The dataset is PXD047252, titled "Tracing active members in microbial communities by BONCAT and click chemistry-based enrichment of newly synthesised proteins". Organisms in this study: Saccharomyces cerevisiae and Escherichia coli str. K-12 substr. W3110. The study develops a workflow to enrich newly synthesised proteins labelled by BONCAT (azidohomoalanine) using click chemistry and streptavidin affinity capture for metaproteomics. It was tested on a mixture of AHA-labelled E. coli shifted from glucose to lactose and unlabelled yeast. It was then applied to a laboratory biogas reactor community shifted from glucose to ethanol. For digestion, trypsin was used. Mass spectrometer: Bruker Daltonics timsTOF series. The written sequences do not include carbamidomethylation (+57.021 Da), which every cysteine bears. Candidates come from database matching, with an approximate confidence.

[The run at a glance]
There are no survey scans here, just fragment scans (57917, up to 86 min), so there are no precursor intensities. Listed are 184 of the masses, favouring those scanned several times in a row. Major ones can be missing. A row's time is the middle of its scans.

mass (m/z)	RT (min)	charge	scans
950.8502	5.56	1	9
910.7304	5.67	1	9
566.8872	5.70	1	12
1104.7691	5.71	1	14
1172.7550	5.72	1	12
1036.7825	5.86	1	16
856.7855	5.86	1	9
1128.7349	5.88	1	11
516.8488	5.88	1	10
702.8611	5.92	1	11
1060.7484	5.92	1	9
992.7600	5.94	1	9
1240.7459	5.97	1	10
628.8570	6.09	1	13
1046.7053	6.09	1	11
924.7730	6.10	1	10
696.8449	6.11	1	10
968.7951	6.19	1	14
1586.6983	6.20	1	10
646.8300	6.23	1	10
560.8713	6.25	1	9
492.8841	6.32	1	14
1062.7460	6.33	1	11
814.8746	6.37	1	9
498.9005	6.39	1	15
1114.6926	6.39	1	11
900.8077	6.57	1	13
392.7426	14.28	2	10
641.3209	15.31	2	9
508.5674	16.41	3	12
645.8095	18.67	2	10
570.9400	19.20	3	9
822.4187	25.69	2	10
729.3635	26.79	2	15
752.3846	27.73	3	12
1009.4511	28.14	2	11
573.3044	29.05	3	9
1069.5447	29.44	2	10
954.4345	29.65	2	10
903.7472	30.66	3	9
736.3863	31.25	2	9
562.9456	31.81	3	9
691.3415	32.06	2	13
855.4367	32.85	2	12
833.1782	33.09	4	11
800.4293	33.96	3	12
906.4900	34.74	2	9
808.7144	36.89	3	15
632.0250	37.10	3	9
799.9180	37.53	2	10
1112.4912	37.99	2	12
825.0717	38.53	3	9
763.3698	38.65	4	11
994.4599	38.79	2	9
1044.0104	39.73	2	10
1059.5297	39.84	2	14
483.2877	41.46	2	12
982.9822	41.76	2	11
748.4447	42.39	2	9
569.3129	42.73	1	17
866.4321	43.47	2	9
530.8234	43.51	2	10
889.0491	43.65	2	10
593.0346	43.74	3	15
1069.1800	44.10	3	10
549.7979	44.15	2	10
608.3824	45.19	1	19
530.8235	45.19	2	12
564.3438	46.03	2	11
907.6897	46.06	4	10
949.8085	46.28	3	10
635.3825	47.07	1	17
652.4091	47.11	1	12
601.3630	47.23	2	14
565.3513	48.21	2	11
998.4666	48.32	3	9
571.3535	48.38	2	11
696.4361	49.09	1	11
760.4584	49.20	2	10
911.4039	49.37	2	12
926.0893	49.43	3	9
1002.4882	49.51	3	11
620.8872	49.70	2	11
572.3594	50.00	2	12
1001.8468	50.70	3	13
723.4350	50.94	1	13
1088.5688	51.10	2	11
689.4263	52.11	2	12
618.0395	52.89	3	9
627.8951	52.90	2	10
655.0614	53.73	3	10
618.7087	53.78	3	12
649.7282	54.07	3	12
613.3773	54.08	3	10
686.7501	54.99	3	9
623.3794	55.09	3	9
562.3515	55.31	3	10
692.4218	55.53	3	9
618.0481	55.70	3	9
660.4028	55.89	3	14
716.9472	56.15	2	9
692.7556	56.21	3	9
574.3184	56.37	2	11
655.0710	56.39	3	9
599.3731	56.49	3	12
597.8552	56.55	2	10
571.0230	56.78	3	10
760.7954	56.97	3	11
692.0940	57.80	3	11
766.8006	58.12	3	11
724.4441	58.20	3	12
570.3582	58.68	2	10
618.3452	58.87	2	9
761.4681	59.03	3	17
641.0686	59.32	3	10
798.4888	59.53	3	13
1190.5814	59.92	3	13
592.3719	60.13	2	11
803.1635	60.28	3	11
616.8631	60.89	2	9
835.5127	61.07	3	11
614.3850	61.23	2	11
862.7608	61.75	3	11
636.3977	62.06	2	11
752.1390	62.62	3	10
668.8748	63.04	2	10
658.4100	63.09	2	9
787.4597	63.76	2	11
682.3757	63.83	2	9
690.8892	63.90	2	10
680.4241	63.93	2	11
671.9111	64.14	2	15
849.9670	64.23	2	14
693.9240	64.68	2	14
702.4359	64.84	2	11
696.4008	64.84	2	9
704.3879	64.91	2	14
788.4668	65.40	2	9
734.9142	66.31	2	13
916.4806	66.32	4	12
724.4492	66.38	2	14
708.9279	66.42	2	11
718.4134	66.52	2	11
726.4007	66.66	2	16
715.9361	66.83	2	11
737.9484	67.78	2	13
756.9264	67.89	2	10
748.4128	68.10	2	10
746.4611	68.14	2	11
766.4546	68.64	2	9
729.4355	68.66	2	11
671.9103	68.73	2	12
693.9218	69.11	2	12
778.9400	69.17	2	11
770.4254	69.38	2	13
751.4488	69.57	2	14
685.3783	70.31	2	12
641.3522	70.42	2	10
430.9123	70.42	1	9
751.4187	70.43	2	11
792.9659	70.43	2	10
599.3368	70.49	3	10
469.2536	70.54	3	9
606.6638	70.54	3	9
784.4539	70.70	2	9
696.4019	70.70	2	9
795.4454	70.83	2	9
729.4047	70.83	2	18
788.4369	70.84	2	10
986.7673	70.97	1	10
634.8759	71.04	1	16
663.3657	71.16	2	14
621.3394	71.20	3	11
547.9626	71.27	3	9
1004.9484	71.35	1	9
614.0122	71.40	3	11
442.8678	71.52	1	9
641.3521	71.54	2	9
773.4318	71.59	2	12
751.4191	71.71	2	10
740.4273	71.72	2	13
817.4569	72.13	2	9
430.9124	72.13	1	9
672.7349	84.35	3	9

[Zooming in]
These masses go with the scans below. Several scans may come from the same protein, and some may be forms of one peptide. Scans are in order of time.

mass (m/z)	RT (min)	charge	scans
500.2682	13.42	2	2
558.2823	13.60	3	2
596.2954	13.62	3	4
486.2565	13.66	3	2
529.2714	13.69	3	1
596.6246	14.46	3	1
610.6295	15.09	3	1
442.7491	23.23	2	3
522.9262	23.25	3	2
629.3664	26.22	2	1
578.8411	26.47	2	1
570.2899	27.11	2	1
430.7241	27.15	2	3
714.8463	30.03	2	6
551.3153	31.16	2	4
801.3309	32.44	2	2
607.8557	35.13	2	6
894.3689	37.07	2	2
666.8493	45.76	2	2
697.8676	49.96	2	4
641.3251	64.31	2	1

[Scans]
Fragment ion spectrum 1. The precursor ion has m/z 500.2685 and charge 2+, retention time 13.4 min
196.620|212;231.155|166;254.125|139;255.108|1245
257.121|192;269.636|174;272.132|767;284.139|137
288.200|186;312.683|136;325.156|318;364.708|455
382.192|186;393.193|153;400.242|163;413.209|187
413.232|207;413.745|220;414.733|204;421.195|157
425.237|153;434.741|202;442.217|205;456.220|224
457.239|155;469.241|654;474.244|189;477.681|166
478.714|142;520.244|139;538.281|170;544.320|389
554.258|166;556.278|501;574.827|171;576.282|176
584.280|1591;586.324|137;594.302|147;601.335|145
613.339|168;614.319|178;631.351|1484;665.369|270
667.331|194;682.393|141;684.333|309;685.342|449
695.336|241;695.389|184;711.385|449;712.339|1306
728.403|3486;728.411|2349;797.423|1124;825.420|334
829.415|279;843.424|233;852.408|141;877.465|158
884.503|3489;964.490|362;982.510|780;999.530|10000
Possible peptides:
  DRPSQQLR: 99%
Matched peaks:
196.620|212 = unassigned;231.155|166 = unassigned;254.125|139 = b2-H2O;255.108|1245 = b2-NH3
257.121|192 = unassigned;269.636|174 = unassigned;272.132|767 = b2;284.139|137 = unassigned
288.200|186 = y2;312.683|136 = unassigned;325.156|318 = unassigned;364.708|455 = y6 2+
382.192|186 = unassigned;393.193|153 = unassigned;400.242|163 = unassigned;413.209|187 = b7 2+
413.232|207 = unassigned;413.745|220 = unassigned;414.733|204 = unassigned;421.195|157 = unassigned
425.237|153 = unassigned;434.741|202 = unassigned;442.217|205 = unassigned;456.220|224 = b4
457.239|155 = SQQL internal;469.241|654 = unassigned;474.244|189 = unassigned;477.681|166 = unassigned
478.714|142 = unassigned;520.244|139 = unassigned;538.281|170 = unassigned;544.320|389 = y4
554.258|166 = unassigned;556.278|501 = unassigned;574.827|171 = unassigned;576.282|176 = unassigned
584.280|1591 = b5;586.324|137 = unassigned;594.302|147 = unassigned;601.335|145 = unassigned
613.339|168 = y5-H2O;614.319|178 = y5-NH3;631.351|1484 = y5;665.369|270 = unassigned
667.331|194 = unassigned;682.393|141 = unassigned;684.333|309 = unassigned;685.342|449 = unassigned
695.336|241 = unassigned;695.389|184 = unassigned;711.385|449 = y6-NH3;712.339|1306 = b6
728.403|3486 = y6;728.411|2349 = unassigned;797.423|1124 = a7;825.420|334 = b7
829.415|279 = unassigned;843.424|233 = unassigned;852.408|141 = unassigned;877.465|158 = unassigned
884.503|3489 = y7;964.490|362 = unassigned;982.510|780 = unassigned;999.530|10000 = p

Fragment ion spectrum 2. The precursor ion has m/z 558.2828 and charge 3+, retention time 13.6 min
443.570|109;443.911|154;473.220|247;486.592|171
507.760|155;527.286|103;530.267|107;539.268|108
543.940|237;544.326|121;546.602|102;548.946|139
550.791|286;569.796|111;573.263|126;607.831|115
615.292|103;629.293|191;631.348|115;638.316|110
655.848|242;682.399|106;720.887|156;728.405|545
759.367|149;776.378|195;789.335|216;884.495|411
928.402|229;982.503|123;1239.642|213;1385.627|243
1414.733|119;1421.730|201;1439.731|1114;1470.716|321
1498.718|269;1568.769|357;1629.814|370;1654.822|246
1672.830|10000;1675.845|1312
Compared with scan 1, this peptide measures about 673.30 Da heavier. Recurring here: scan 1's y4, y5, y6 and y7. Moved by the same mass: scan 1's b6 to 1385.627 (b12 here), b7 to 1498.718 (b13 here).
Possible peptides:
  SEEARTDRPSQQLR: 99%
Matched peaks:
443.570|109 = unassigned;443.911|154 = unassigned;473.220|247 = b8 2+;486.592|171 = unassigned
507.760|155 = unassigned;527.286|103 = y4-NH3;530.267|107 = unassigned;539.268|108 = unassigned
543.940|237 = unassigned;544.326|121 = y4;546.602|102 = unassigned;548.946|139 = unassigned
550.791|286 = y9 2+;569.796|111 = unassigned;573.263|126 = b5;607.831|115 = unassigned
615.292|103 = unassigned;629.293|191 = b11 2+;631.348|115 = y5;638.316|110 = unassigned
655.848|242 = y11-NH3 2+;682.399|106 = unassigned;720.887|156 = unassigned;728.405|545 = y6
759.367|149 = unassigned;776.378|195 = unassigned;789.335|216 = b7;884.495|411 = y7
928.402|229 = b8-NH3;982.503|123 = y8-NH3;1239.642|213 = y10-NH3;1385.627|243 = b12
1414.733|119 = unassigned;1421.730|201 = unassigned;1439.731|1114 = y12-NH3;1470.716|321 = a13
1498.718|269 = b13;1568.769|357 = y13-NH3;1629.814|370 = unassigned;1654.822|246 = unassigned
1672.830|10000 = p;1675.845|1312 = unassigned

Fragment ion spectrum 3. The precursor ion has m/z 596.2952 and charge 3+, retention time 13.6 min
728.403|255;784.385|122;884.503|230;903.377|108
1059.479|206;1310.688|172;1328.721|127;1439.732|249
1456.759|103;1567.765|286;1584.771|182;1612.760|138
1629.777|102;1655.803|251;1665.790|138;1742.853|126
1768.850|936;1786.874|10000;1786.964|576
Relative to scan 2, the neutral mass is about 114.04 Da heavier. Shared peaks include that scan's y6 and y7. Shifted by that mass: scan 2's b7 to 903.377 (b8 here), b13 to 1612.760 (b14 here).
Possible peptides:
  NSEEARTDRPSQQLR: 90%
Matched peaks:
728.403|255 = y6;784.385|122 = unassigned;884.503|230 = y7;903.377|108 = b8
1059.479|206 = b9;1310.688|172 = y11-NH3;1328.721|127 = unassigned;1439.732|249 = y12-NH3
1456.759|103 = y12;1567.765|286 = unassigned;1584.771|182 = a14;1612.760|138 = b14
1629.777|102 = unassigned;1655.803|251 = y14-NH3;1665.790|138 = unassigned;1742.853|126 = unassigned
1768.850|936 = unassigned;1786.874|10000 = p;1786.964|576 = unassigned

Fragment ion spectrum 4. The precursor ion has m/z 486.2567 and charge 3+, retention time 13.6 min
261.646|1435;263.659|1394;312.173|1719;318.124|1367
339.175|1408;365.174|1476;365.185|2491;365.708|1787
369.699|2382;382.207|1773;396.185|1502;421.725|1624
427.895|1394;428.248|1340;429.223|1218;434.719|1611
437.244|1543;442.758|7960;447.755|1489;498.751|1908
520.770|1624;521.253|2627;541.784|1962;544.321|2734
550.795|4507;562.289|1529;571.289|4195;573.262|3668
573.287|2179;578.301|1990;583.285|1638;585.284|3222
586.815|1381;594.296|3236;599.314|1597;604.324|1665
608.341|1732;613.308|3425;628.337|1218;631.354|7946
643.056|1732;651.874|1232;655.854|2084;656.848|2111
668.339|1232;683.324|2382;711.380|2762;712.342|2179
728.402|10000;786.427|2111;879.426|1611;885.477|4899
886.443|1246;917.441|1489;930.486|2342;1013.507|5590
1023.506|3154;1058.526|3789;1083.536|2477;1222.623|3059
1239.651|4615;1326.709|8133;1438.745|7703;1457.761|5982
Against scan 2, this peptide measures about 216.08 Da lighter. The peaks in common include that scan's y4, y5, y6 and y9 2+. Shifted by that mass, divided by the ion's charge: that scan's b7 to 573.262 (b5 here), b8 2+ to 365.185 (b6 2+ here), b11 2+ to 521.253 (b9 2+ here).
Possible peptides:
  EARTDRPSQQLR: 99%
Matched peaks:
261.646|1435 = unassigned;263.659|1394 = unassigned;312.173|1719 = unassigned;318.124|1367 = unassigned
339.175|1408 = b3-H2O;365.174|1476 = unassigned;365.185|2491 = b6 2+;365.708|1787 = unassigned
369.699|2382 = unassigned;382.207|1773 = unassigned;396.185|1502 = unassigned;421.725|1624 = unassigned
427.895|1394 = unassigned;428.248|1340 = unassigned;429.223|1218 = unassigned;434.719|1611 = unassigned
437.244|1543 = unassigned;442.758|7960 = y7 2+;447.755|1489 = unassigned;498.751|1908 = unassigned
520.770|1624 = unassigned;521.253|2627 = b9 2+;541.784|1962 = y9-H2O 2+;544.321|2734 = y4
550.795|4507 = y9 2+;562.289|1529 = unassigned;571.289|4195 = unassigned;573.262|3668 = b5
573.287|2179 = unassigned;578.301|1990 = unassigned;583.285|1638 = unassigned;585.284|3222 = b10 2+
586.815|1381 = unassigned;594.296|3236 = unassigned;599.314|1597 = unassigned;604.324|1665 = unassigned
608.341|1732 = unassigned;613.308|3425 = unassigned;628.337|1218 = unassigned;631.354|7946 = y5
643.056|1732 = unassigned;651.874|1232 = unassigned;655.854|2084 = y11-NH3 2+;656.848|2111 = unassigned
668.339|1232 = unassigned;683.324|2382 = unassigned;711.380|2762 = y6-NH3;712.342|2179 = b6-NH3
728.402|10000 = y6;786.427|2111 = unassigned;879.426|1611 = unassigned;885.477|4899 = unassigned
886.443|1246 = unassigned;917.441|1489 = unassigned;930.486|2342 = unassigned;1013.507|5590 = unassigned
1023.506|3154 = b9-H2O;1058.526|3789 = unassigned;1083.536|2477 = y9-NH3;1222.623|3059 = unassigned
1239.651|4615 = y10-NH3;1326.709|8133 = unassigned;1438.745|7703 = unassigned;1457.761|5982 = unassigned

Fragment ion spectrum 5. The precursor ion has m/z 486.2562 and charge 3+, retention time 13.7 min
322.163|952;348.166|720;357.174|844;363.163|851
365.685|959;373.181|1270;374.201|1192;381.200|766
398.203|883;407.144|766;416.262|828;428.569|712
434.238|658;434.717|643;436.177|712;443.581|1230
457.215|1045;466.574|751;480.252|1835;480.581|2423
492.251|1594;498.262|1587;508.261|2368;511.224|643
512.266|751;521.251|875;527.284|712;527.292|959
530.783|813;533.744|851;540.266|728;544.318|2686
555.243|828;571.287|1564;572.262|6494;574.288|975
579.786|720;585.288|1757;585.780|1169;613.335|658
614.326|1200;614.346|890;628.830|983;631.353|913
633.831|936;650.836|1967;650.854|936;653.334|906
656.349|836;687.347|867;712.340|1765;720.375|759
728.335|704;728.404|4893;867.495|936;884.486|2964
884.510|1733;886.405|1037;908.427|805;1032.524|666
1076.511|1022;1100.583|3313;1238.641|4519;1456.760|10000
Same precursor as scan 4 and at about the same time. The peaks in common include that scan's b9 2+, b10 2+, y4, y5 and y6.
Possible peptides:
  EARTDRPSQQLR: 99%
Matched peaks:
322.163|952 = unassigned;348.166|720 = unassigned;357.174|844 = unassigned;363.163|851 = unassigned
365.685|959 = unassigned;373.181|1270 = RTD internal;374.201|1192 = unassigned;381.200|766 = unassigned
398.203|883 = unassigned;407.144|766 = unassigned;416.262|828 = y3;428.569|712 = unassigned
434.238|658 = y7-NH3 2+;434.717|643 = unassigned;436.177|712 = unassigned;443.581|1230 = unassigned
457.215|1045 = unassigned;466.574|751 = unassigned;480.252|1835 = p-H2O 3+;480.581|2423 = p-NH3 3+
492.251|1594 = unassigned;498.262|1587 = unassigned;508.261|2368 = unassigned;511.224|643 = unassigned
512.266|751 = unassigned;521.251|875 = b9 2+;527.284|712 = unassigned;527.292|959 = y4-NH3
530.783|813 = unassigned;533.744|851 = unassigned;540.266|728 = unassigned;544.318|2686 = y4
555.243|828 = unassigned;571.287|1564 = unassigned;572.262|6494 = unassigned;574.288|975 = unassigned
579.786|720 = unassigned;585.288|1757 = b10 2+;585.780|1169 = unassigned;613.335|658 = y5-H2O
614.326|1200 = y5-NH3;614.346|890 = unassigned;628.830|983 = unassigned;631.353|913 = y5
633.831|936 = unassigned;650.836|1967 = unassigned;650.854|936 = unassigned;653.334|906 = unassigned
656.349|836 = unassigned;687.347|867 = unassigned;712.340|1765 = b6-NH3;720.375|759 = unassigned
728.335|704 = unassigned;728.404|4893 = y6;867.495|936 = unassigned;884.486|2964 = unassigned
884.510|1733 = y7;886.405|1037 = unassigned;908.427|805 = unassigned;1032.524|666 = unassigned
1076.511|1022 = unassigned;1100.583|3313 = y9;1238.641|4519 = unassigned;1456.760|10000 = p

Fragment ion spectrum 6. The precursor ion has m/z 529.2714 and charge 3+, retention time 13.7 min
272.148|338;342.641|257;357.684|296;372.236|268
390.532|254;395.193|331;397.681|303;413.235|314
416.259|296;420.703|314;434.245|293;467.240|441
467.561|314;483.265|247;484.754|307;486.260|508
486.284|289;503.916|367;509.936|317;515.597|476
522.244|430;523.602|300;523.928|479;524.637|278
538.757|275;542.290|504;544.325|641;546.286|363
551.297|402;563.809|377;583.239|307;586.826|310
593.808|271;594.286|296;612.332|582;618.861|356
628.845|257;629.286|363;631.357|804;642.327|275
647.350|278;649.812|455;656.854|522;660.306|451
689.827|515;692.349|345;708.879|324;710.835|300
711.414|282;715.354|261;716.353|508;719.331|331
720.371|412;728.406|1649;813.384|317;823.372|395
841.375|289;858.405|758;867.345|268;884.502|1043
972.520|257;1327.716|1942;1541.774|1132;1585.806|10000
Compared with scan 2, the neutral mass is about 87.03 Da lighter. Shared peaks include scan 2's y4, y5, y6 and y7.
Possible peptides:
  EEARTDRPSQQLR: 99%
Matched peaks:
272.148|338 = unassigned;342.641|257 = unassigned;357.684|296 = unassigned;372.236|268 = unassigned
390.532|254 = unassigned;395.193|331 = unassigned;397.681|303 = unassigned;413.235|314 = unassigned
416.259|296 = y3;420.703|314 = b7-H2O 2+;434.245|293 = y7-NH3 2+;467.240|441 = unassigned
467.561|314 = unassigned;483.265|247 = unassigned;484.754|307 = unassigned;486.260|508 = y12 3+
486.284|289 = unassigned;503.916|367 = unassigned;509.936|317 = unassigned;515.597|476 = unassigned
522.244|430 = unassigned;523.602|300 = p-NH3 3+;523.928|479 = unassigned;524.637|278 = unassigned
538.757|275 = unassigned;542.290|504 = y9-NH3 2+;544.325|641 = y4;546.286|363 = unassigned
551.297|402 = unassigned;563.809|377 = unassigned;583.239|307 = unassigned;586.826|310 = unassigned
593.808|271 = unassigned;594.286|296 = unassigned;612.332|582 = unassigned;618.861|356 = unassigned
628.845|257 = y10 2+;629.286|363 = unassigned;631.357|804 = y5;642.327|275 = unassigned
647.350|278 = unassigned;649.812|455 = b11 2+;656.854|522 = unassigned;660.306|451 = unassigned
689.827|515 = unassigned;692.349|345 = unassigned;708.879|324 = unassigned;710.835|300 = unassigned
711.414|282 = unassigned;715.354|261 = unassigned;716.353|508 = unassigned;719.331|331 = unassigned
720.371|412 = y12-NH3 2+;728.406|1649 = y6;813.384|317 = unassigned;823.372|395 = unassigned
841.375|289 = b7-NH3;858.405|758 = b7;867.345|268 = unassigned;884.502|1043 = y7
972.520|257 = unassigned;1327.716|1942 = y11;1541.774|1132 = unassigned;1585.806|10000 = p

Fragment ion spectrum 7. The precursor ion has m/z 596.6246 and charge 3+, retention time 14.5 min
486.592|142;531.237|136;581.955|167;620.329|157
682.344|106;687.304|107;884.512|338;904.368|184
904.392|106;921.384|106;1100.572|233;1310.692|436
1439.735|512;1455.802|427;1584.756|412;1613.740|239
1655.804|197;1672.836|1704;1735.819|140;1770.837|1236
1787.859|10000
Relative to scan 3, this peptide measures about 0.99 Da heavier. Recurring here: scan 3's y7. Moved by the same mass: scan 3's b8 to 904.368, b14 to 1613.740.
Possible peptides:
  N(deam)SEEARTDRPSQQLR: 65%
  something else: 35%
Matched peaks:
486.592|142 = unassigned;531.237|136 = unassigned;581.955|167 = unassigned;620.329|157 = y10-NH3 2+
682.344|106 = unassigned;687.304|107 = unassigned;884.512|338 = y7;904.368|184 = b8
904.392|106 = unassigned;921.384|106 = unassigned;1100.572|233 = y9;1310.692|436 = y11-NH3
1439.735|512 = y12-NH3;1455.802|427 = unassigned;1584.756|412 = unassigned;1613.740|239 = b14
1655.804|197 = y14-NH3;1672.836|1704 = y14;1735.819|140 = unassigned;1770.837|1236 = unassigned
1787.859|10000 = p

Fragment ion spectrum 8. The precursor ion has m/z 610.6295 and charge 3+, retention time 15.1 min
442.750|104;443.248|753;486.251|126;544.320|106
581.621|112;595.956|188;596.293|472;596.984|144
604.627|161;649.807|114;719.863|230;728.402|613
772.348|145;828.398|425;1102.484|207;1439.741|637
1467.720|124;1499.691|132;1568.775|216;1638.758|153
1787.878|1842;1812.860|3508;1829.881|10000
Possible peptides:
  (carb)-NSEEARTDRPSQQLR: 35%
  something else: 65%
Matched peaks:
442.750|104 = y7 2+;443.248|753 = unassigned;486.251|126 = unassigned;544.320|106 = y4
581.621|112 = unassigned;595.956|188 = unassigned;596.293|472 = unassigned;596.984|144 = unassigned
604.627|161 = p-H2O 3+;649.807|114 = unassigned;719.863|230 = unassigned;728.402|613 = y6
772.348|145 = unassigned;828.398|425 = b14 2+;1102.484|207 = b9;1439.741|637 = y12-NH3
1467.720|124 = unassigned;1499.691|132 = unassigned;1568.775|216 = y13-NH3;1638.758|153 = b14-NH3
1787.878|1842 = unassigned;1812.860|3508 = unassigned;1829.881|10000 = p

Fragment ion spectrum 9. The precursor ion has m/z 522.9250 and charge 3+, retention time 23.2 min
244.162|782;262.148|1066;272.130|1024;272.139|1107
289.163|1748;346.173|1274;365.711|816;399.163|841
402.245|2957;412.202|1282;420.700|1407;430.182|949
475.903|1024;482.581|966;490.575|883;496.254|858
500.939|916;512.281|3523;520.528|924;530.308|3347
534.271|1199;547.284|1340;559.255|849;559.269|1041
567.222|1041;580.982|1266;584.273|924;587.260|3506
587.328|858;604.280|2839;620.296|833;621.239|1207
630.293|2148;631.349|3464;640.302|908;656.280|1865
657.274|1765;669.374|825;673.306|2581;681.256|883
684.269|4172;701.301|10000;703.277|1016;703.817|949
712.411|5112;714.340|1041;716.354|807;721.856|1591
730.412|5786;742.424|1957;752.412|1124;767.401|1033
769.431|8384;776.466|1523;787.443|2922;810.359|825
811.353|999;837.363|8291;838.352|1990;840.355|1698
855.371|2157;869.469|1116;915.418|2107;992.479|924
Possible peptides: unidentified

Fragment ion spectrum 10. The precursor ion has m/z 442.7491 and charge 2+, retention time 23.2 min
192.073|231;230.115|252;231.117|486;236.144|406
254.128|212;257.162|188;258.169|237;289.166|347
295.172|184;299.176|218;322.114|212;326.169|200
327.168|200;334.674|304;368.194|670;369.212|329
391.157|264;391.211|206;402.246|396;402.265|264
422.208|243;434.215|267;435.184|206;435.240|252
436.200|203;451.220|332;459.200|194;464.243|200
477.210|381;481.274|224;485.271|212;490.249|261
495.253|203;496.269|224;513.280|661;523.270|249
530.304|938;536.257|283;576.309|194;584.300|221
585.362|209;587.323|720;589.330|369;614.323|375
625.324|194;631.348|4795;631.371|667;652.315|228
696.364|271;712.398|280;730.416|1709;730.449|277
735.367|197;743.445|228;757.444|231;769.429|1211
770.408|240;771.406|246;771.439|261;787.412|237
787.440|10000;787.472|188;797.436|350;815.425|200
Possible peptides:
  PGVTQLNR: 99%
Matched peaks:
192.073|231 = unassigned;230.115|252 = TQ internal;231.117|486 = unassigned;236.144|406 = unassigned
254.128|212 = unassigned;257.162|188 = unassigned;258.169|237 = unassigned;289.166|347 = y2
295.172|184 = unassigned;299.176|218 = unassigned;322.114|212 = unassigned;326.169|200 = unassigned
327.168|200 = unassigned;334.674|304 = unassigned;368.194|670 = unassigned;369.212|329 = unassigned
391.157|264 = unassigned;391.211|206 = unassigned;402.246|396 = y3;402.265|264 = unassigned
422.208|243 = unassigned;434.215|267 = unassigned;435.184|206 = unassigned;435.240|252 = unassigned
436.200|203 = unassigned;451.220|332 = unassigned;459.200|194 = unassigned;464.243|200 = unassigned
477.210|381 = unassigned;481.274|224 = unassigned;485.271|212 = unassigned;490.249|261 = unassigned
495.253|203 = unassigned;496.269|224 = unassigned;513.280|661 = y4-NH3;523.270|249 = unassigned
530.304|938 = y4;536.257|283 = unassigned;576.309|194 = unassigned;584.300|221 = unassigned
585.362|209 = unassigned;587.323|720 = unassigned;589.330|369 = unassigned;614.323|375 = y5-NH3
625.324|194 = unassigned;631.348|4795 = y5;631.371|667 = unassigned;652.315|228 = unassigned
696.364|271 = unassigned;712.398|280 = y6-H2O;730.416|1709 = y6;730.449|277 = unassigned
735.367|197 = unassigned;743.445|228 = unassigned;757.444|231 = unassigned;769.429|1211 = y7-H2O
770.408|240 = y7-NH3;771.406|246 = unassigned;771.439|261 = unassigned;787.412|237 = unassigned
787.440|10000 = y7;787.472|188 = unassigned;797.436|350 = unassigned;815.425|200 = unassigned

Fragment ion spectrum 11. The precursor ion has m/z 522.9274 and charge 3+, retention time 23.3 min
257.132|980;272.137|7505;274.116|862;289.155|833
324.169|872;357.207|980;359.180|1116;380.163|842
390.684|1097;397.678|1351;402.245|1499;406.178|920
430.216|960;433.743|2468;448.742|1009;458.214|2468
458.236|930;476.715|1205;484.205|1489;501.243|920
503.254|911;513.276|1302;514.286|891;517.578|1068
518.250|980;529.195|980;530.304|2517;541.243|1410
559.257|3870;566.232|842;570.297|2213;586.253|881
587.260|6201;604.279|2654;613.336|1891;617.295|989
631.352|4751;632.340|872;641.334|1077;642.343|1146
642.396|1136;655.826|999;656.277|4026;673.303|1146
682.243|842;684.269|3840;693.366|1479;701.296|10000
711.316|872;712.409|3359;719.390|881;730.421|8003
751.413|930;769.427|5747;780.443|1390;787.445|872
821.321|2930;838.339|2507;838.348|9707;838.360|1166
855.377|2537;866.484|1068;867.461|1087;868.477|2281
Possible peptides: no peptide assigned

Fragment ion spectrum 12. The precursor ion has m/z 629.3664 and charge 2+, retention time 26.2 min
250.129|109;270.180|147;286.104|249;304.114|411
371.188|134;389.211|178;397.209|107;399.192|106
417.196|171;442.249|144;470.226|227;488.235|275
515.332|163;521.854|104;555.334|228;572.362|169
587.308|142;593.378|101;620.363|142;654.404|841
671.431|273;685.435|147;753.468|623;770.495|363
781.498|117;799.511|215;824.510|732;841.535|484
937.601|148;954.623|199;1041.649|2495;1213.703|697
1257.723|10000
Possible peptides:
  TDSLAVVLQRR: 99%
Matched peaks:
250.129|109 = unassigned;270.180|147 = AVV internal;286.104|249 = b3-H2O;304.114|411 = b3
371.188|134 = unassigned;389.211|178 = unassigned;397.209|107 = unassigned;399.192|106 = b4-H2O
417.196|171 = b4;442.249|144 = y3-NH3;470.226|227 = b5-H2O;488.235|275 = b5
515.332|163 = unassigned;521.854|104 = unassigned;555.334|228 = y4-NH3;572.362|169 = y4
587.308|142 = b6;593.378|101 = unassigned;620.363|142 = p-H2O 2+;654.404|841 = y5-NH3
671.431|273 = y5;685.435|147 = unassigned;753.468|623 = y6-NH3;770.495|363 = y6
781.498|117 = unassigned;799.511|215 = unassigned;824.510|732 = y7-NH3;841.535|484 = y7
937.601|148 = y8-NH3;954.623|199 = y8;1041.649|2495 = y9;1213.703|697 = unassigned
1257.723|10000 = p

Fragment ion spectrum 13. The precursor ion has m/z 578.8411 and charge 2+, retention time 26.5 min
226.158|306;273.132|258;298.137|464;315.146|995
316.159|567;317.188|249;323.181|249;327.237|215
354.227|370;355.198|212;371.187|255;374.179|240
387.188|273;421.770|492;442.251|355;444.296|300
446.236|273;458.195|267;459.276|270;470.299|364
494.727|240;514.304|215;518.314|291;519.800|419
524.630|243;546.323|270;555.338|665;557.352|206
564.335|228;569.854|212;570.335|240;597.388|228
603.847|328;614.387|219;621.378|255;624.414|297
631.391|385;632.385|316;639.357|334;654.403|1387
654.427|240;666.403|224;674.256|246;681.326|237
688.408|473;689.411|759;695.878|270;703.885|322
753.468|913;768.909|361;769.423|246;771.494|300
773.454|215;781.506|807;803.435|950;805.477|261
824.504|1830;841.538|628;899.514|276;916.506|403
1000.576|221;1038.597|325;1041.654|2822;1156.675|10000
Against scan 12, this peptide measures about 101.05 Da lighter. Shared peaks include scan 12's y7 and y9. Moved by the same mass: scan 12's b5 to 387.188 (b4 here).
Possible peptides:
  DSLAVVLQRR: 80%
  something else: 20%
Matched peaks:
226.158|306 = unassigned;273.132|258 = unassigned;298.137|464 = b3-H2O;315.146|995 = unassigned
316.159|567 = unassigned;317.188|249 = unassigned;323.181|249 = unassigned;327.237|215 = unassigned
354.227|370 = unassigned;355.198|212 = unassigned;371.187|255 = unassigned;374.179|240 = unassigned
387.188|273 = b4;421.770|492 = unassigned;442.251|355 = y3-NH3;444.296|300 = unassigned
446.236|273 = unassigned;458.195|267 = unassigned;459.276|270 = y3;470.299|364 = unassigned
494.727|240 = unassigned;514.304|215 = unassigned;518.314|291 = unassigned;519.800|419 = unassigned
524.630|243 = unassigned;546.323|270 = unassigned;555.338|665 = y4-NH3;557.352|206 = unassigned
564.335|228 = unassigned;569.854|212 = unassigned;570.335|240 = p-NH3 2+;597.388|228 = unassigned
603.847|328 = unassigned;614.387|219 = unassigned;621.378|255 = unassigned;624.414|297 = unassigned
631.391|385 = unassigned;632.385|316 = unassigned;639.357|334 = unassigned;654.403|1387 = y5-NH3
654.427|240 = unassigned;666.403|224 = unassigned;674.256|246 = unassigned;681.326|237 = unassigned
688.408|473 = unassigned;689.411|759 = unassigned;695.878|270 = unassigned;703.885|322 = unassigned
753.468|913 = y6-NH3;768.909|361 = unassigned;769.423|246 = unassigned;771.494|300 = unassigned
773.454|215 = unassigned;781.506|807 = unassigned;803.435|950 = unassigned;805.477|261 = unassigned
824.504|1830 = y7-NH3;841.538|628 = y7;899.514|276 = unassigned;916.506|403 = unassigned
1000.576|221 = unassigned;1038.597|325 = unassigned;1041.654|2822 = y9;1156.675|10000 = p

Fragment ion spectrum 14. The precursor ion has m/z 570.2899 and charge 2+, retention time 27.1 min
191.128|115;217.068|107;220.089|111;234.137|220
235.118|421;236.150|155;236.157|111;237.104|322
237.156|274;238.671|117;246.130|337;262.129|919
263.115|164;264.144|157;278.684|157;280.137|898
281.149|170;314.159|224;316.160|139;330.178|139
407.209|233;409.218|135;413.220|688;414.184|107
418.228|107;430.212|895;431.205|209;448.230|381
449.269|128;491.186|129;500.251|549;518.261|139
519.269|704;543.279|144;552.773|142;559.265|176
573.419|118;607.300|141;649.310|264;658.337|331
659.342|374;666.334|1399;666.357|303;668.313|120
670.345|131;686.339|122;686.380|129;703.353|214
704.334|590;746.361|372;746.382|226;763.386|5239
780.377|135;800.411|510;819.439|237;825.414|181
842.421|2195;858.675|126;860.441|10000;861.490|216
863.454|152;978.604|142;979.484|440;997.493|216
Possible peptides:
  AAHPPFASWR: 99%
Matched peaks:
191.128|115 = unassigned;217.068|107 = unassigned;220.089|111 = unassigned;234.137|220 = unassigned
235.118|421 = HP internal;236.150|155 = unassigned;236.157|111 = unassigned;237.104|322 = unassigned
237.156|274 = unassigned;238.671|117 = unassigned;246.130|337 = unassigned;262.129|919 = b3-H2O
263.115|164 = unassigned;264.144|157 = unassigned;278.684|157 = unassigned;280.137|898 = b3
281.149|170 = unassigned;314.159|224 = unassigned;316.160|139 = unassigned;330.178|139 = unassigned
407.209|233 = unassigned;409.218|135 = unassigned;413.220|688 = PPFA internal;414.184|107 = unassigned
418.228|107 = unassigned;430.212|895 = unassigned;431.205|209 = y3-NH3;448.230|381 = y3
449.269|128 = unassigned;491.186|129 = unassigned;500.251|549 = PPFAS internal;518.261|139 = unassigned
519.269|704 = y4;543.279|144 = unassigned;552.773|142 = unassigned;559.265|176 = unassigned
573.419|118 = unassigned;607.300|141 = unassigned;649.310|264 = y5-NH3;658.337|331 = unassigned
659.342|374 = unassigned;666.334|1399 = y5;666.357|303 = unassigned;668.313|120 = unassigned
670.345|131 = unassigned;686.339|122 = unassigned;686.380|129 = unassigned;703.353|214 = unassigned
704.334|590 = unassigned;746.361|372 = y6-NH3;746.382|226 = unassigned;763.386|5239 = y6
780.377|135 = unassigned;800.411|510 = unassigned;819.439|237 = unassigned;825.414|181 = unassigned
842.421|2195 = y7-H2O;858.675|126 = unassigned;860.441|10000 = y7;861.490|216 = unassigned
863.454|152 = unassigned;978.604|142 = unassigned;979.484|440 = y8-H2O;997.493|216 = y8

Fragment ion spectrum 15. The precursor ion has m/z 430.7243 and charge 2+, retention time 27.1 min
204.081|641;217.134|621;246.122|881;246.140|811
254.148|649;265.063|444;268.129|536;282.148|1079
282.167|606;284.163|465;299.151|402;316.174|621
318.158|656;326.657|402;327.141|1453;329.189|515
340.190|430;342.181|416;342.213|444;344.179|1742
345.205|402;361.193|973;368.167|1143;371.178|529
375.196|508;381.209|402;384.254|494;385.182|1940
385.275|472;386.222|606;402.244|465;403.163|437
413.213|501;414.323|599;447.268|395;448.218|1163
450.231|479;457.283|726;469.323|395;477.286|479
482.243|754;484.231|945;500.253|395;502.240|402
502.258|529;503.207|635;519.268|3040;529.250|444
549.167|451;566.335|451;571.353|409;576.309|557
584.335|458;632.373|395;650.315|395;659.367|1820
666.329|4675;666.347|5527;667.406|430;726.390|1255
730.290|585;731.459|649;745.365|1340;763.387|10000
Relative to scan 14, this peptide measures about 279.13 Da lighter. The peaks in common include scan 14's y4, y5 and y6.
Possible peptides:
  PPFASWR: 95%
Matched peaks:
204.081|641 = unassigned;217.134|621 = unassigned;246.122|881 = unassigned;246.140|811 = unassigned
254.148|649 = unassigned;265.063|444 = unassigned;268.129|536 = unassigned;282.148|1079 = unassigned
282.167|606 = unassigned;284.163|465 = unassigned;299.151|402 = unassigned;316.174|621 = unassigned
318.158|656 = unassigned;326.657|402 = unassigned;327.141|1453 = unassigned;329.189|515 = unassigned
340.190|430 = unassigned;342.181|416 = b3;342.213|444 = unassigned;344.179|1742 = unassigned
345.205|402 = unassigned;361.193|973 = y2;368.167|1143 = unassigned;371.178|529 = unassigned
375.196|508 = unassigned;381.209|402 = unassigned;384.254|494 = unassigned;385.182|1940 = unassigned
385.275|472 = unassigned;386.222|606 = unassigned;402.244|465 = unassigned;403.163|437 = unassigned
413.213|501 = b4;414.323|599 = unassigned;447.268|395 = unassigned;448.218|1163 = unassigned
450.231|479 = unassigned;457.283|726 = unassigned;469.323|395 = unassigned;477.286|479 = unassigned
482.243|754 = b5-H2O;484.231|945 = unassigned;500.253|395 = b5;502.240|402 = y4-NH3
502.258|529 = unassigned;503.207|635 = unassigned;519.268|3040 = y4;529.250|444 = unassigned
549.167|451 = unassigned;566.335|451 = unassigned;571.353|409 = unassigned;576.309|557 = unassigned
584.335|458 = unassigned;632.373|395 = unassigned;650.315|395 = unassigned;659.367|1820 = unassigned
666.329|4675 = y5;666.347|5527 = unassigned;667.406|430 = unassigned;726.390|1255 = unassigned
730.290|585 = unassigned;731.459|649 = unassigned;745.365|1340 = y6-H2O;763.387|10000 = y6

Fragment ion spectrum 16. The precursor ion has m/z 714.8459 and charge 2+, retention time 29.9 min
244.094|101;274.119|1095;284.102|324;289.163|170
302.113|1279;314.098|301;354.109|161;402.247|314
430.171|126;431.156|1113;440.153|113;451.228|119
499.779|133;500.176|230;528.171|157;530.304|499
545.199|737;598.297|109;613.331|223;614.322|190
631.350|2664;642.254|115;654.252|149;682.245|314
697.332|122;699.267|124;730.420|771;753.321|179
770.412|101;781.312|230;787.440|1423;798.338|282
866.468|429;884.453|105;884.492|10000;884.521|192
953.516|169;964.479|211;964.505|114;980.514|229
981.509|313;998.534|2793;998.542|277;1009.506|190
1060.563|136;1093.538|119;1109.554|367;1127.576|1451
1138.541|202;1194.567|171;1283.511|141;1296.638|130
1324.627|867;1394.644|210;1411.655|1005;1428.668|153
Relative to scan 10, this peptide measures about 544.19 Da heavier. Shared peaks include scan 10's y2, y3, y4, y5, y6 and y7.
Possible peptides:
  DWENPGVTQLNR: 99%
Matched peaks:
244.094|101 = EN internal;274.119|1095 = a2;284.102|324 = b2-H2O;289.163|170 = y2
302.113|1279 = b2;314.098|301 = unassigned;354.109|161 = unassigned;402.247|314 = y3
430.171|126 = WEN internal;431.156|1113 = b3;440.153|113 = unassigned;451.228|119 = unassigned
499.779|133 = y9 2+;500.176|230 = unassigned;528.171|157 = b4-NH3;530.304|499 = y4
545.199|737 = b4;598.297|109 = unassigned;613.331|223 = y5-H2O;614.322|190 = y5-NH3
631.350|2664 = y5;642.254|115 = b5;654.252|149 = unassigned;682.245|314 = b6-NH3
697.332|122 = unassigned;699.267|124 = b6;730.420|771 = y6;753.321|179 = unassigned
770.412|101 = y7-NH3;781.312|230 = b7-NH3;787.440|1423 = y7;798.338|282 = b7
866.468|429 = unassigned;884.453|105 = unassigned;884.492|10000 = y8;884.521|192 = unassigned
953.516|169 = unassigned;964.479|211 = unassigned;964.505|114 = unassigned;980.514|229 = y9-H2O
981.509|313 = y9-NH3;998.534|2793 = y9;998.542|277 = unassigned;1009.506|190 = unassigned
1060.563|136 = unassigned;1093.538|119 = unassigned;1109.554|367 = y10-H2O;1127.576|1451 = y10
1138.541|202 = unassigned;1194.567|171 = unassigned;1283.511|141 = unassigned;1296.638|130 = y11-NH3
1324.627|867 = unassigned;1394.644|210 = unassigned;1411.655|1005 = unassigned;1428.668|153 = unassigned

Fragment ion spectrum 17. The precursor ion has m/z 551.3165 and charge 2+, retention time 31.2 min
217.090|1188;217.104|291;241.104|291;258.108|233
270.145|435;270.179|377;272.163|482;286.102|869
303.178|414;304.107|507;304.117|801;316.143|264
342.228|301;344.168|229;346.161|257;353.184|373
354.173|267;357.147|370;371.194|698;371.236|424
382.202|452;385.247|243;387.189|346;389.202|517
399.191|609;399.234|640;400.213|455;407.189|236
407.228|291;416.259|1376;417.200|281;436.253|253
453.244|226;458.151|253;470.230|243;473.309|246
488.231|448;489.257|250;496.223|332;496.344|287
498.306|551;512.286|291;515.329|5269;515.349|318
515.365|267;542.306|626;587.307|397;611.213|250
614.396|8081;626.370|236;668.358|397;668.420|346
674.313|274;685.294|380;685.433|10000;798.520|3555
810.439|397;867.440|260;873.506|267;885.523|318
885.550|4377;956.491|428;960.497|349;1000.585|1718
Compared with scan 12, the neutral mass is about 156.10 Da lighter. Recurring here: scan 12's b3, b4, b5 and b6. Shifted by that mass: scan 12's y4 to 416.259 (y3 here), y5 to 515.329 (y4 here), y6 to 614.396 (y5 here), y7 to 685.433 (y6 here), y8 to 798.520 (y7 here).
Possible peptides:
  TDSLAVVLQR: 99%
Matched peaks:
217.090|1188 = unassigned;217.104|291 = unassigned;241.104|291 = unassigned;258.108|233 = unassigned
270.145|435 = unassigned;270.179|377 = AVV internal;272.163|482 = unassigned;286.102|869 = b3-H2O
303.178|414 = y2;304.107|507 = unassigned;304.117|801 = b3;316.143|264 = unassigned
342.228|301 = unassigned;344.168|229 = unassigned;346.161|257 = unassigned;353.184|373 = unassigned
354.173|267 = unassigned;357.147|370 = unassigned;371.194|698 = unassigned;371.236|424 = unassigned
382.202|452 = unassigned;385.247|243 = unassigned;387.189|346 = DSLA internal;389.202|517 = a4
399.191|609 = b4-H2O;399.234|640 = y3-NH3;400.213|455 = unassigned;407.189|236 = unassigned
407.228|291 = unassigned;416.259|1376 = y3;417.200|281 = b4;436.253|253 = unassigned
453.244|226 = unassigned;458.151|253 = unassigned;470.230|243 = b5-H2O;473.309|246 = unassigned
488.231|448 = b5;489.257|250 = unassigned;496.223|332 = unassigned;496.344|287 = unassigned
498.306|551 = y4-NH3;512.286|291 = unassigned;515.329|5269 = y4;515.349|318 = unassigned
515.365|267 = unassigned;542.306|626 = p-H2O 2+;587.307|397 = b6;611.213|250 = unassigned
614.396|8081 = y5;626.370|236 = unassigned;668.358|397 = b7-H2O;668.420|346 = y6-NH3
674.313|274 = unassigned;685.294|380 = unassigned;685.433|10000 = y6;798.520|3555 = y7
810.439|397 = unassigned;867.440|260 = unassigned;873.506|267 = unassigned;885.523|318 = unassigned
885.550|4377 = y8;956.491|428 = unassigned;960.497|349 = unassigned;1000.585|1718 = y9

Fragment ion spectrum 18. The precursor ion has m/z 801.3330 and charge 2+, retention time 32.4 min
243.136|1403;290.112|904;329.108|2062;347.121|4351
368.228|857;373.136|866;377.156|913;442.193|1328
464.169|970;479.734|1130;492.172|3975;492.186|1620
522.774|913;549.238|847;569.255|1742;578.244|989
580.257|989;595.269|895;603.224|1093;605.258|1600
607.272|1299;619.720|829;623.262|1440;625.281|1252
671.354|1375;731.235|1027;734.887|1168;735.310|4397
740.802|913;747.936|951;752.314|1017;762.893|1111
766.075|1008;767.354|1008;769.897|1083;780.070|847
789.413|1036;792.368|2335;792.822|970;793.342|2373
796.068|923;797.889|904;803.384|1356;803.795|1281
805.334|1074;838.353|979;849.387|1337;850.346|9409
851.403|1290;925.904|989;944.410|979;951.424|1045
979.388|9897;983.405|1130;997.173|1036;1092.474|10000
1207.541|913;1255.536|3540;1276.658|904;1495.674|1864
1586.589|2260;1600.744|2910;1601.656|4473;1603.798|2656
Possible peptides:
  SDGSYLEDQDMWR: 99%
Matched peaks:
243.136|1403 = unassigned;290.112|904 = unassigned;329.108|2062 = b4-H2O;347.121|4351 = b4
368.228|857 = unassigned;373.136|866 = EDQ internal;377.156|913 = unassigned;442.193|1328 = unassigned
464.169|970 = unassigned;479.734|1130 = unassigned;492.172|3975 = b5-H2O;492.186|1620 = unassigned
522.774|913 = unassigned;549.238|847 = unassigned;569.255|1742 = unassigned;578.244|989 = unassigned
580.257|989 = unassigned;595.269|895 = a6;603.224|1093 = unassigned;605.258|1600 = b6-H2O
607.272|1299 = y4;619.720|829 = unassigned;623.262|1440 = b6;625.281|1252 = unassigned
671.354|1375 = unassigned;731.235|1027 = unassigned;734.887|1168 = unassigned;735.310|4397 = y5
740.802|913 = unassigned;747.936|951 = unassigned;752.314|1017 = b7;762.893|1111 = unassigned
766.075|1008 = unassigned;767.354|1008 = unassigned;769.897|1083 = unassigned;780.070|847 = unassigned
789.413|1036 = unassigned;792.368|2335 = unassigned;792.822|970 = p-NH3 2+;793.342|2373 = unassigned
796.068|923 = unassigned;797.889|904 = unassigned;803.384|1356 = unassigned;803.795|1281 = unassigned
805.334|1074 = unassigned;838.353|979 = unassigned;849.387|1337 = unassigned;850.346|9409 = y6
851.403|1290 = unassigned;925.904|989 = unassigned;944.410|979 = unassigned;951.424|1045 = unassigned
979.388|9897 = y7;983.405|1130 = unassigned;997.173|1036 = unassigned;1092.474|10000 = y8
1207.541|913 = unassigned;1255.536|3540 = y9;1276.658|904 = unassigned;1495.674|1864 = unassigned
1586.589|2260 = unassigned;1600.744|2910 = unassigned;1601.656|4473 = p;1603.798|2656 = unassigned

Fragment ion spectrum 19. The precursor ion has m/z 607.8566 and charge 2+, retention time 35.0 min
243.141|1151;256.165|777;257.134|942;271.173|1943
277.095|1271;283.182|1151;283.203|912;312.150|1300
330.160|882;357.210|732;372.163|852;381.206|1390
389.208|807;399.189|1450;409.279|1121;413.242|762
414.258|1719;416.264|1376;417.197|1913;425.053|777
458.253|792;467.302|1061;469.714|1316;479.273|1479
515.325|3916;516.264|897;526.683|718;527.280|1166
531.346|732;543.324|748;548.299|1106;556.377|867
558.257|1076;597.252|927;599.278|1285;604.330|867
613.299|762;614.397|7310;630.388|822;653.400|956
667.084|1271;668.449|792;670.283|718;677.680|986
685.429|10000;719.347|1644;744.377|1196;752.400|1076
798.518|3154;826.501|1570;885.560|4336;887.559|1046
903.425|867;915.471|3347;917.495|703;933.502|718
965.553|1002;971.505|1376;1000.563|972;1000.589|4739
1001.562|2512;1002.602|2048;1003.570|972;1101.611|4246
Against scan 17, the neutral mass is about 113.08 Da heavier. Recurring here: scan 17's y3, y4, y5, y6, y7, y8 and y9. Moved by the same mass: that scan's b3 to 417.197 (b4 here).
Possible peptides:
  ITDSLAVVLQR: 99%
Matched peaks:
243.141|1151 = unassigned;256.165|777 = unassigned;257.134|942 = unassigned;271.173|1943 = unassigned
277.095|1271 = unassigned;283.182|1151 = unassigned;283.203|912 = unassigned;312.150|1300 = b3-H2O
330.160|882 = b3;357.210|732 = unassigned;372.163|852 = unassigned;381.206|1390 = unassigned
389.208|807 = unassigned;399.189|1450 = b4-H2O;409.279|1121 = unassigned;413.242|762 = unassigned
414.258|1719 = unassigned;416.264|1376 = y3;417.197|1913 = b4;425.053|777 = unassigned
458.253|792 = unassigned;467.302|1061 = unassigned;469.714|1316 = unassigned;479.273|1479 = unassigned
515.325|3916 = y4;516.264|897 = unassigned;526.683|718 = unassigned;527.280|1166 = unassigned
531.346|732 = unassigned;543.324|748 = unassigned;548.299|1106 = unassigned;556.377|867 = unassigned
558.257|1076 = unassigned;597.252|927 = unassigned;599.278|1285 = unassigned;604.330|867 = unassigned
613.299|762 = unassigned;614.397|7310 = y5;630.388|822 = unassigned;653.400|956 = unassigned
667.084|1271 = unassigned;668.449|792 = unassigned;670.283|718 = unassigned;677.680|986 = unassigned
685.429|10000 = y6;719.347|1644 = unassigned;744.377|1196 = unassigned;752.400|1076 = unassigned
798.518|3154 = y7;826.501|1570 = unassigned;885.560|4336 = y8;887.559|1046 = unassigned
903.425|867 = unassigned;915.471|3347 = unassigned;917.495|703 = unassigned;933.502|718 = unassigned
965.553|1002 = unassigned;971.505|1376 = unassigned;1000.563|972 = unassigned;1000.589|4739 = y9
1001.562|2512 = unassigned;1002.602|2048 = unassigned;1003.570|972 = unassigned;1101.611|4246 = y10

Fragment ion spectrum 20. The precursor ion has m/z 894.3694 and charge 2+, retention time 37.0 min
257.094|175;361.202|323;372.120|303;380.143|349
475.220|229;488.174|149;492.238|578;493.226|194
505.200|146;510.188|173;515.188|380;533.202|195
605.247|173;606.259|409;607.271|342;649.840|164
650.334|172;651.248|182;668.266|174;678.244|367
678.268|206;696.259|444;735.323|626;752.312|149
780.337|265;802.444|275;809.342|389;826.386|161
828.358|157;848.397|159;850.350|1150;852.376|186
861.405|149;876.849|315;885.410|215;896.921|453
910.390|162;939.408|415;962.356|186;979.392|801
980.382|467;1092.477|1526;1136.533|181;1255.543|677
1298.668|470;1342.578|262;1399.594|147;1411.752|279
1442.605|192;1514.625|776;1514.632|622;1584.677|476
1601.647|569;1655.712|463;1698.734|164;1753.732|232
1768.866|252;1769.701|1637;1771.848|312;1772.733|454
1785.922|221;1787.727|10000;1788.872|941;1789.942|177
Relative to scan 18, this peptide measures about 186.07 Da heavier. Recurring here: that scan's y4, y5, y6, y7, y8 and y9. Moved by the same mass: scan 18's b4 to 533.202 (b5 here), b6 to 809.342 (b7 here).
Possible peptides:
  WSDGSYLEDQDMWR: 99%
Matched peaks:
257.094|175 = unassigned;361.202|323 = y2;372.120|303 = unassigned;380.143|349 = unassigned
475.220|229 = y3-NH3;488.174|149 = unassigned;492.238|578 = y3;493.226|194 = SYLE internal
505.200|146 = a5;510.188|173 = unassigned;515.188|380 = b5-H2O;533.202|195 = b5
605.247|173 = unassigned;606.259|409 = unassigned;607.271|342 = y4;649.840|164 = unassigned
650.334|172 = unassigned;651.248|182 = unassigned;668.266|174 = a6;678.244|367 = b6-H2O
678.268|206 = unassigned;696.259|444 = b6;735.323|626 = y5;752.312|149 = unassigned
780.337|265 = unassigned;802.444|275 = unassigned;809.342|389 = b7;826.386|161 = unassigned
828.358|157 = unassigned;848.397|159 = unassigned;850.350|1150 = y6;852.376|186 = unassigned
861.405|149 = unassigned;876.849|315 = unassigned;885.410|215 = unassigned;896.921|453 = unassigned
910.390|162 = unassigned;939.408|415 = unassigned;962.356|186 = y7-NH3;979.392|801 = y7
980.382|467 = unassigned;1092.477|1526 = y8;1136.533|181 = unassigned;1255.543|677 = y9
1298.668|470 = unassigned;1342.578|262 = y10;1399.594|147 = y11;1411.752|279 = unassigned
1442.605|192 = unassigned;1514.625|776 = y12;1514.632|622 = unassigned;1584.677|476 = unassigned
1601.647|569 = y13;1655.712|463 = unassigned;1698.734|164 = unassigned;1753.732|232 = unassigned
1768.866|252 = unassigned;1769.701|1637 = unassigned;1771.848|312 = unassigned;1772.733|454 = unassigned
1785.922|221 = unassigned;1787.727|10000 = p;1788.872|941 = unassigned;1789.942|177 = unassigned

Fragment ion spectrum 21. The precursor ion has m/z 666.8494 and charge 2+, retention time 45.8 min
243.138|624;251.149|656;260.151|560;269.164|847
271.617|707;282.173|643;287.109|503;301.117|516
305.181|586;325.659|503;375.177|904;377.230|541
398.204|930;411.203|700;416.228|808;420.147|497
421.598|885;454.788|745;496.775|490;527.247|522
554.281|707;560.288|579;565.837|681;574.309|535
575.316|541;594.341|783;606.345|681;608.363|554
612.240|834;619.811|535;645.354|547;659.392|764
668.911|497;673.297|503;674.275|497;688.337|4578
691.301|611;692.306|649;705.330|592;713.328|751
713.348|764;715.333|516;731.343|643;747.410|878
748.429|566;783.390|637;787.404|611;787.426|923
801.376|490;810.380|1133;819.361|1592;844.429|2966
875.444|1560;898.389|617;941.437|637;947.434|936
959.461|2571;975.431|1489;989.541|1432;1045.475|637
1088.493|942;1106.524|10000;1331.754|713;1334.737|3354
Possible peptides:
  IIFDGVNSAFHL: 99%
Matched peaks:
243.138|624 = unassigned;251.149|656 = y2-H2O;260.151|560 = unassigned;269.164|847 = y2
271.617|707 = unassigned;282.173|643 = unassigned;287.109|503 = unassigned;301.117|516 = unassigned
305.181|586 = unassigned;325.659|503 = unassigned;375.177|904 = unassigned;377.230|541 = unassigned
398.204|930 = unassigned;411.203|700 = unassigned;416.228|808 = y3;420.147|497 = unassigned
421.598|885 = unassigned;454.788|745 = unassigned;496.775|490 = unassigned;527.247|522 = unassigned
554.281|707 = unassigned;560.288|579 = unassigned;565.837|681 = unassigned;574.309|535 = y5
575.316|541 = unassigned;594.341|783 = unassigned;606.345|681 = unassigned;608.363|554 = unassigned
612.240|834 = unassigned;619.811|535 = unassigned;645.354|547 = b6;659.392|764 = unassigned
668.911|497 = unassigned;673.297|503 = unassigned;674.275|497 = unassigned;688.337|4578 = y6
691.301|611 = unassigned;692.306|649 = unassigned;705.330|592 = unassigned;713.328|751 = unassigned
713.348|764 = unassigned;715.333|516 = unassigned;731.343|643 = unassigned;747.410|878 = unassigned
748.429|566 = unassigned;783.390|637 = unassigned;787.404|611 = y7;787.426|923 = unassigned
801.376|490 = unassigned;810.380|1133 = unassigned;819.361|1592 = unassigned;844.429|2966 = y8
875.444|1560 = unassigned;898.389|617 = unassigned;941.437|637 = y9-H2O;947.434|936 = unassigned
959.461|2571 = y9;975.431|1489 = unassigned;989.541|1432 = unassigned;1045.475|637 = unassigned
1088.493|942 = unassigned;1106.524|10000 = y10;1331.754|713 = unassigned;1334.737|3354 = unassigned

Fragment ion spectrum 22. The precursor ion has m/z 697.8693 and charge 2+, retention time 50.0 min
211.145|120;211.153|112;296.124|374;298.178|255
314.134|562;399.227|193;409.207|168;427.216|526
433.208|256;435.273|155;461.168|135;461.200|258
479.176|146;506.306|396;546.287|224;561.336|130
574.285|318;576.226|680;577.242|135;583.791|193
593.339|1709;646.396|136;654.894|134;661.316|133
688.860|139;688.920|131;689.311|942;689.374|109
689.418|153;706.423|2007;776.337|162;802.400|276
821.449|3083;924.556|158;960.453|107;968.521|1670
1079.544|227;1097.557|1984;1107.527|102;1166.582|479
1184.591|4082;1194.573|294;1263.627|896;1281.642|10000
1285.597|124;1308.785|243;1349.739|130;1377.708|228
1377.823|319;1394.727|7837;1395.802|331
Possible peptides:
  LPSEFDLSAFLR: 99%
Matched peaks:
211.145|120 = b2;211.153|112 = unassigned;296.124|374 = PSE-H2O internal;298.178|255 = b3
314.134|562 = PSE internal;399.227|193 = unassigned;409.207|168 = b4-H2O;427.216|526 = b4
433.208|256 = unassigned;435.273|155 = y3;461.168|135 = unassigned;461.200|258 = PSEF internal
479.176|146 = SEFD internal;506.306|396 = y4;546.287|224 = a5;561.336|130 = unassigned
574.285|318 = b5;576.226|680 = PSEFD internal;577.242|135 = unassigned;583.791|193 = y10-H2O 2+
593.339|1709 = y5;646.396|136 = unassigned;654.894|134 = unassigned;661.316|133 = a6
688.860|139 = p-H2O 2+;688.920|131 = unassigned;689.311|942 = b6;689.374|109 = unassigned
689.418|153 = unassigned;706.423|2007 = y6;776.337|162 = unassigned;802.400|276 = b7
821.449|3083 = y7;924.556|158 = unassigned;960.453|107 = b9;968.521|1670 = y8
1079.544|227 = y9-H2O;1097.557|1984 = y9;1107.527|102 = b10;1166.582|479 = y10-H2O
1184.591|4082 = y10;1194.573|294 = unassigned;1263.627|896 = y11-H2O;1281.642|10000 = y11
1285.597|124 = unassigned;1308.785|243 = unassigned;1349.739|130 = unassigned;1377.708|228 = unassigned
1377.823|319 = unassigned;1394.727|7837 = p;1395.802|331 = unassigned

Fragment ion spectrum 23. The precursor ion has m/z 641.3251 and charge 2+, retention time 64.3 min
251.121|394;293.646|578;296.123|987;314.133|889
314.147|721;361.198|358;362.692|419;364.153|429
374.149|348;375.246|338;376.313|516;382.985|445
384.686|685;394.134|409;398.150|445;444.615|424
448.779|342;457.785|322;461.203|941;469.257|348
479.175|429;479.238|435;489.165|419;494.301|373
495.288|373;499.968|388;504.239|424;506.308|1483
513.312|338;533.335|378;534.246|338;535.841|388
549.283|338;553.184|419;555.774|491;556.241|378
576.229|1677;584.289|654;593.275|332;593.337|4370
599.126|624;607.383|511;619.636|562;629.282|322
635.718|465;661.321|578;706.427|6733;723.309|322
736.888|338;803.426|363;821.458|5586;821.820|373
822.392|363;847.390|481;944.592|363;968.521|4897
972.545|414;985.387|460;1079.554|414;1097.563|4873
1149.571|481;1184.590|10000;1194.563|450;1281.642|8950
Against scan 22, the neutral mass is about 113.09 Da lighter. The peaks in common include scan 22's y4, y5, y6, y7, y8, y9 and y10. Moved by the same mass: scan 22's b4 to 314.133 (b3 here), b5 to 461.203 (b4 here), b6 to 576.229 (b5 here).
Possible peptides:
  PSEFDLSAFLR: 99%
Matched peaks:
251.121|394 = unassigned;293.646|578 = unassigned;296.123|987 = b3-H2O;314.133|889 = b3
314.147|721 = unassigned;361.198|358 = unassigned;362.692|419 = unassigned;364.153|429 = SEF internal
374.149|348 = unassigned;375.246|338 = unassigned;376.313|516 = unassigned;382.985|445 = unassigned
384.686|685 = unassigned;394.134|409 = unassigned;398.150|445 = unassigned;444.615|424 = unassigned
448.779|342 = unassigned;457.785|322 = unassigned;461.203|941 = b4;469.257|348 = unassigned
479.175|429 = SEFD internal;479.238|435 = unassigned;489.165|419 = unassigned;494.301|373 = unassigned
495.288|373 = unassigned;499.968|388 = unassigned;504.239|424 = unassigned;506.308|1483 = y4
513.312|338 = unassigned;533.335|378 = unassigned;534.246|338 = unassigned;535.841|388 = unassigned
549.283|338 = y9 2+;553.184|419 = unassigned;555.774|491 = unassigned;556.241|378 = unassigned
576.229|1677 = b5;584.289|654 = y10-NH3 2+;593.275|332 = unassigned;593.337|4370 = y5
599.126|624 = unassigned;607.383|511 = unassigned;619.636|562 = unassigned;629.282|322 = unassigned
635.718|465 = unassigned;661.321|578 = unassigned;706.427|6733 = y6;723.309|322 = unassigned
736.888|338 = unassigned;803.426|363 = y7-H2O;821.458|5586 = y7;821.820|373 = unassigned
822.392|363 = unassigned;847.390|481 = b8;944.592|363 = unassigned;968.521|4897 = y8
972.545|414 = unassigned;985.387|460 = unassigned;1079.554|414 = y9-H2O;1097.563|4873 = y9
1149.571|481 = unassigned;1184.590|10000 = y10;1194.563|450 = unassigned;1281.642|8950 = p

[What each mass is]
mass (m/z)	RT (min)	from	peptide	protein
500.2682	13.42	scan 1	DRPSQQLR	lacZ
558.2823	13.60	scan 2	SEEARTDRPSQQLR	lacZ
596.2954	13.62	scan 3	NSEEARTDRPSQQLR	lacZ
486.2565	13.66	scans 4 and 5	EARTDRPSQQLR	lacZ
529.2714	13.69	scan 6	EEARTDRPSQQLR	lacZ
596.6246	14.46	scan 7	N(deam)SEEARTDRPSQQLR (uncertain)	lacZ, if the peptide is right
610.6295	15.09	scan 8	(carb)-NSEEARTDRPSQQLR (only a guess)	lacZ, if the peptide is right
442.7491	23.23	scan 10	PGVTQLNR	lacZ
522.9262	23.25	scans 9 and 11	unknown	-
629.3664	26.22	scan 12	TDSLAVVLQRR	lacZ
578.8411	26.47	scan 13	DSLAVVLQRR (uncertain)	lacZ, if the peptide is right
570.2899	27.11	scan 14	AAHPPFASWR	lacZ
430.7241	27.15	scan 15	PPFASWR	lacZ
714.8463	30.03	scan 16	DWENPGVTQLNR	lacZ
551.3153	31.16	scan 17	TDSLAVVLQR	lacZ
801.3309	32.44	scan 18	SDGSYLEDQDMWR	lacZ
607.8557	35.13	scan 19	ITDSLAVVLQR	lacZ
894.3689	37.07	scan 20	WSDGSYLEDQDMWR	lacZ
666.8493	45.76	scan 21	IIFDGVNSAFHL	lacZ
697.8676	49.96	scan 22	LPSEFDLSAFLR	lacZ
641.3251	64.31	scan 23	PSEFDLSAFLR	lacZ

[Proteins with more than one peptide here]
- Scans 1, 2, 3, 4, 5, 6, 10, 12, 14, 15, 16, 17, 18, 19, 20, 21, 22 and 23: 17 peptides of Beta-galactosidase (lacZ, P00722). These scans cover residues 4-27, 29-53, 142-153, 168-179 and 192-205 of its 1024 residues. Scans 7, 8 and 13 may belong here too.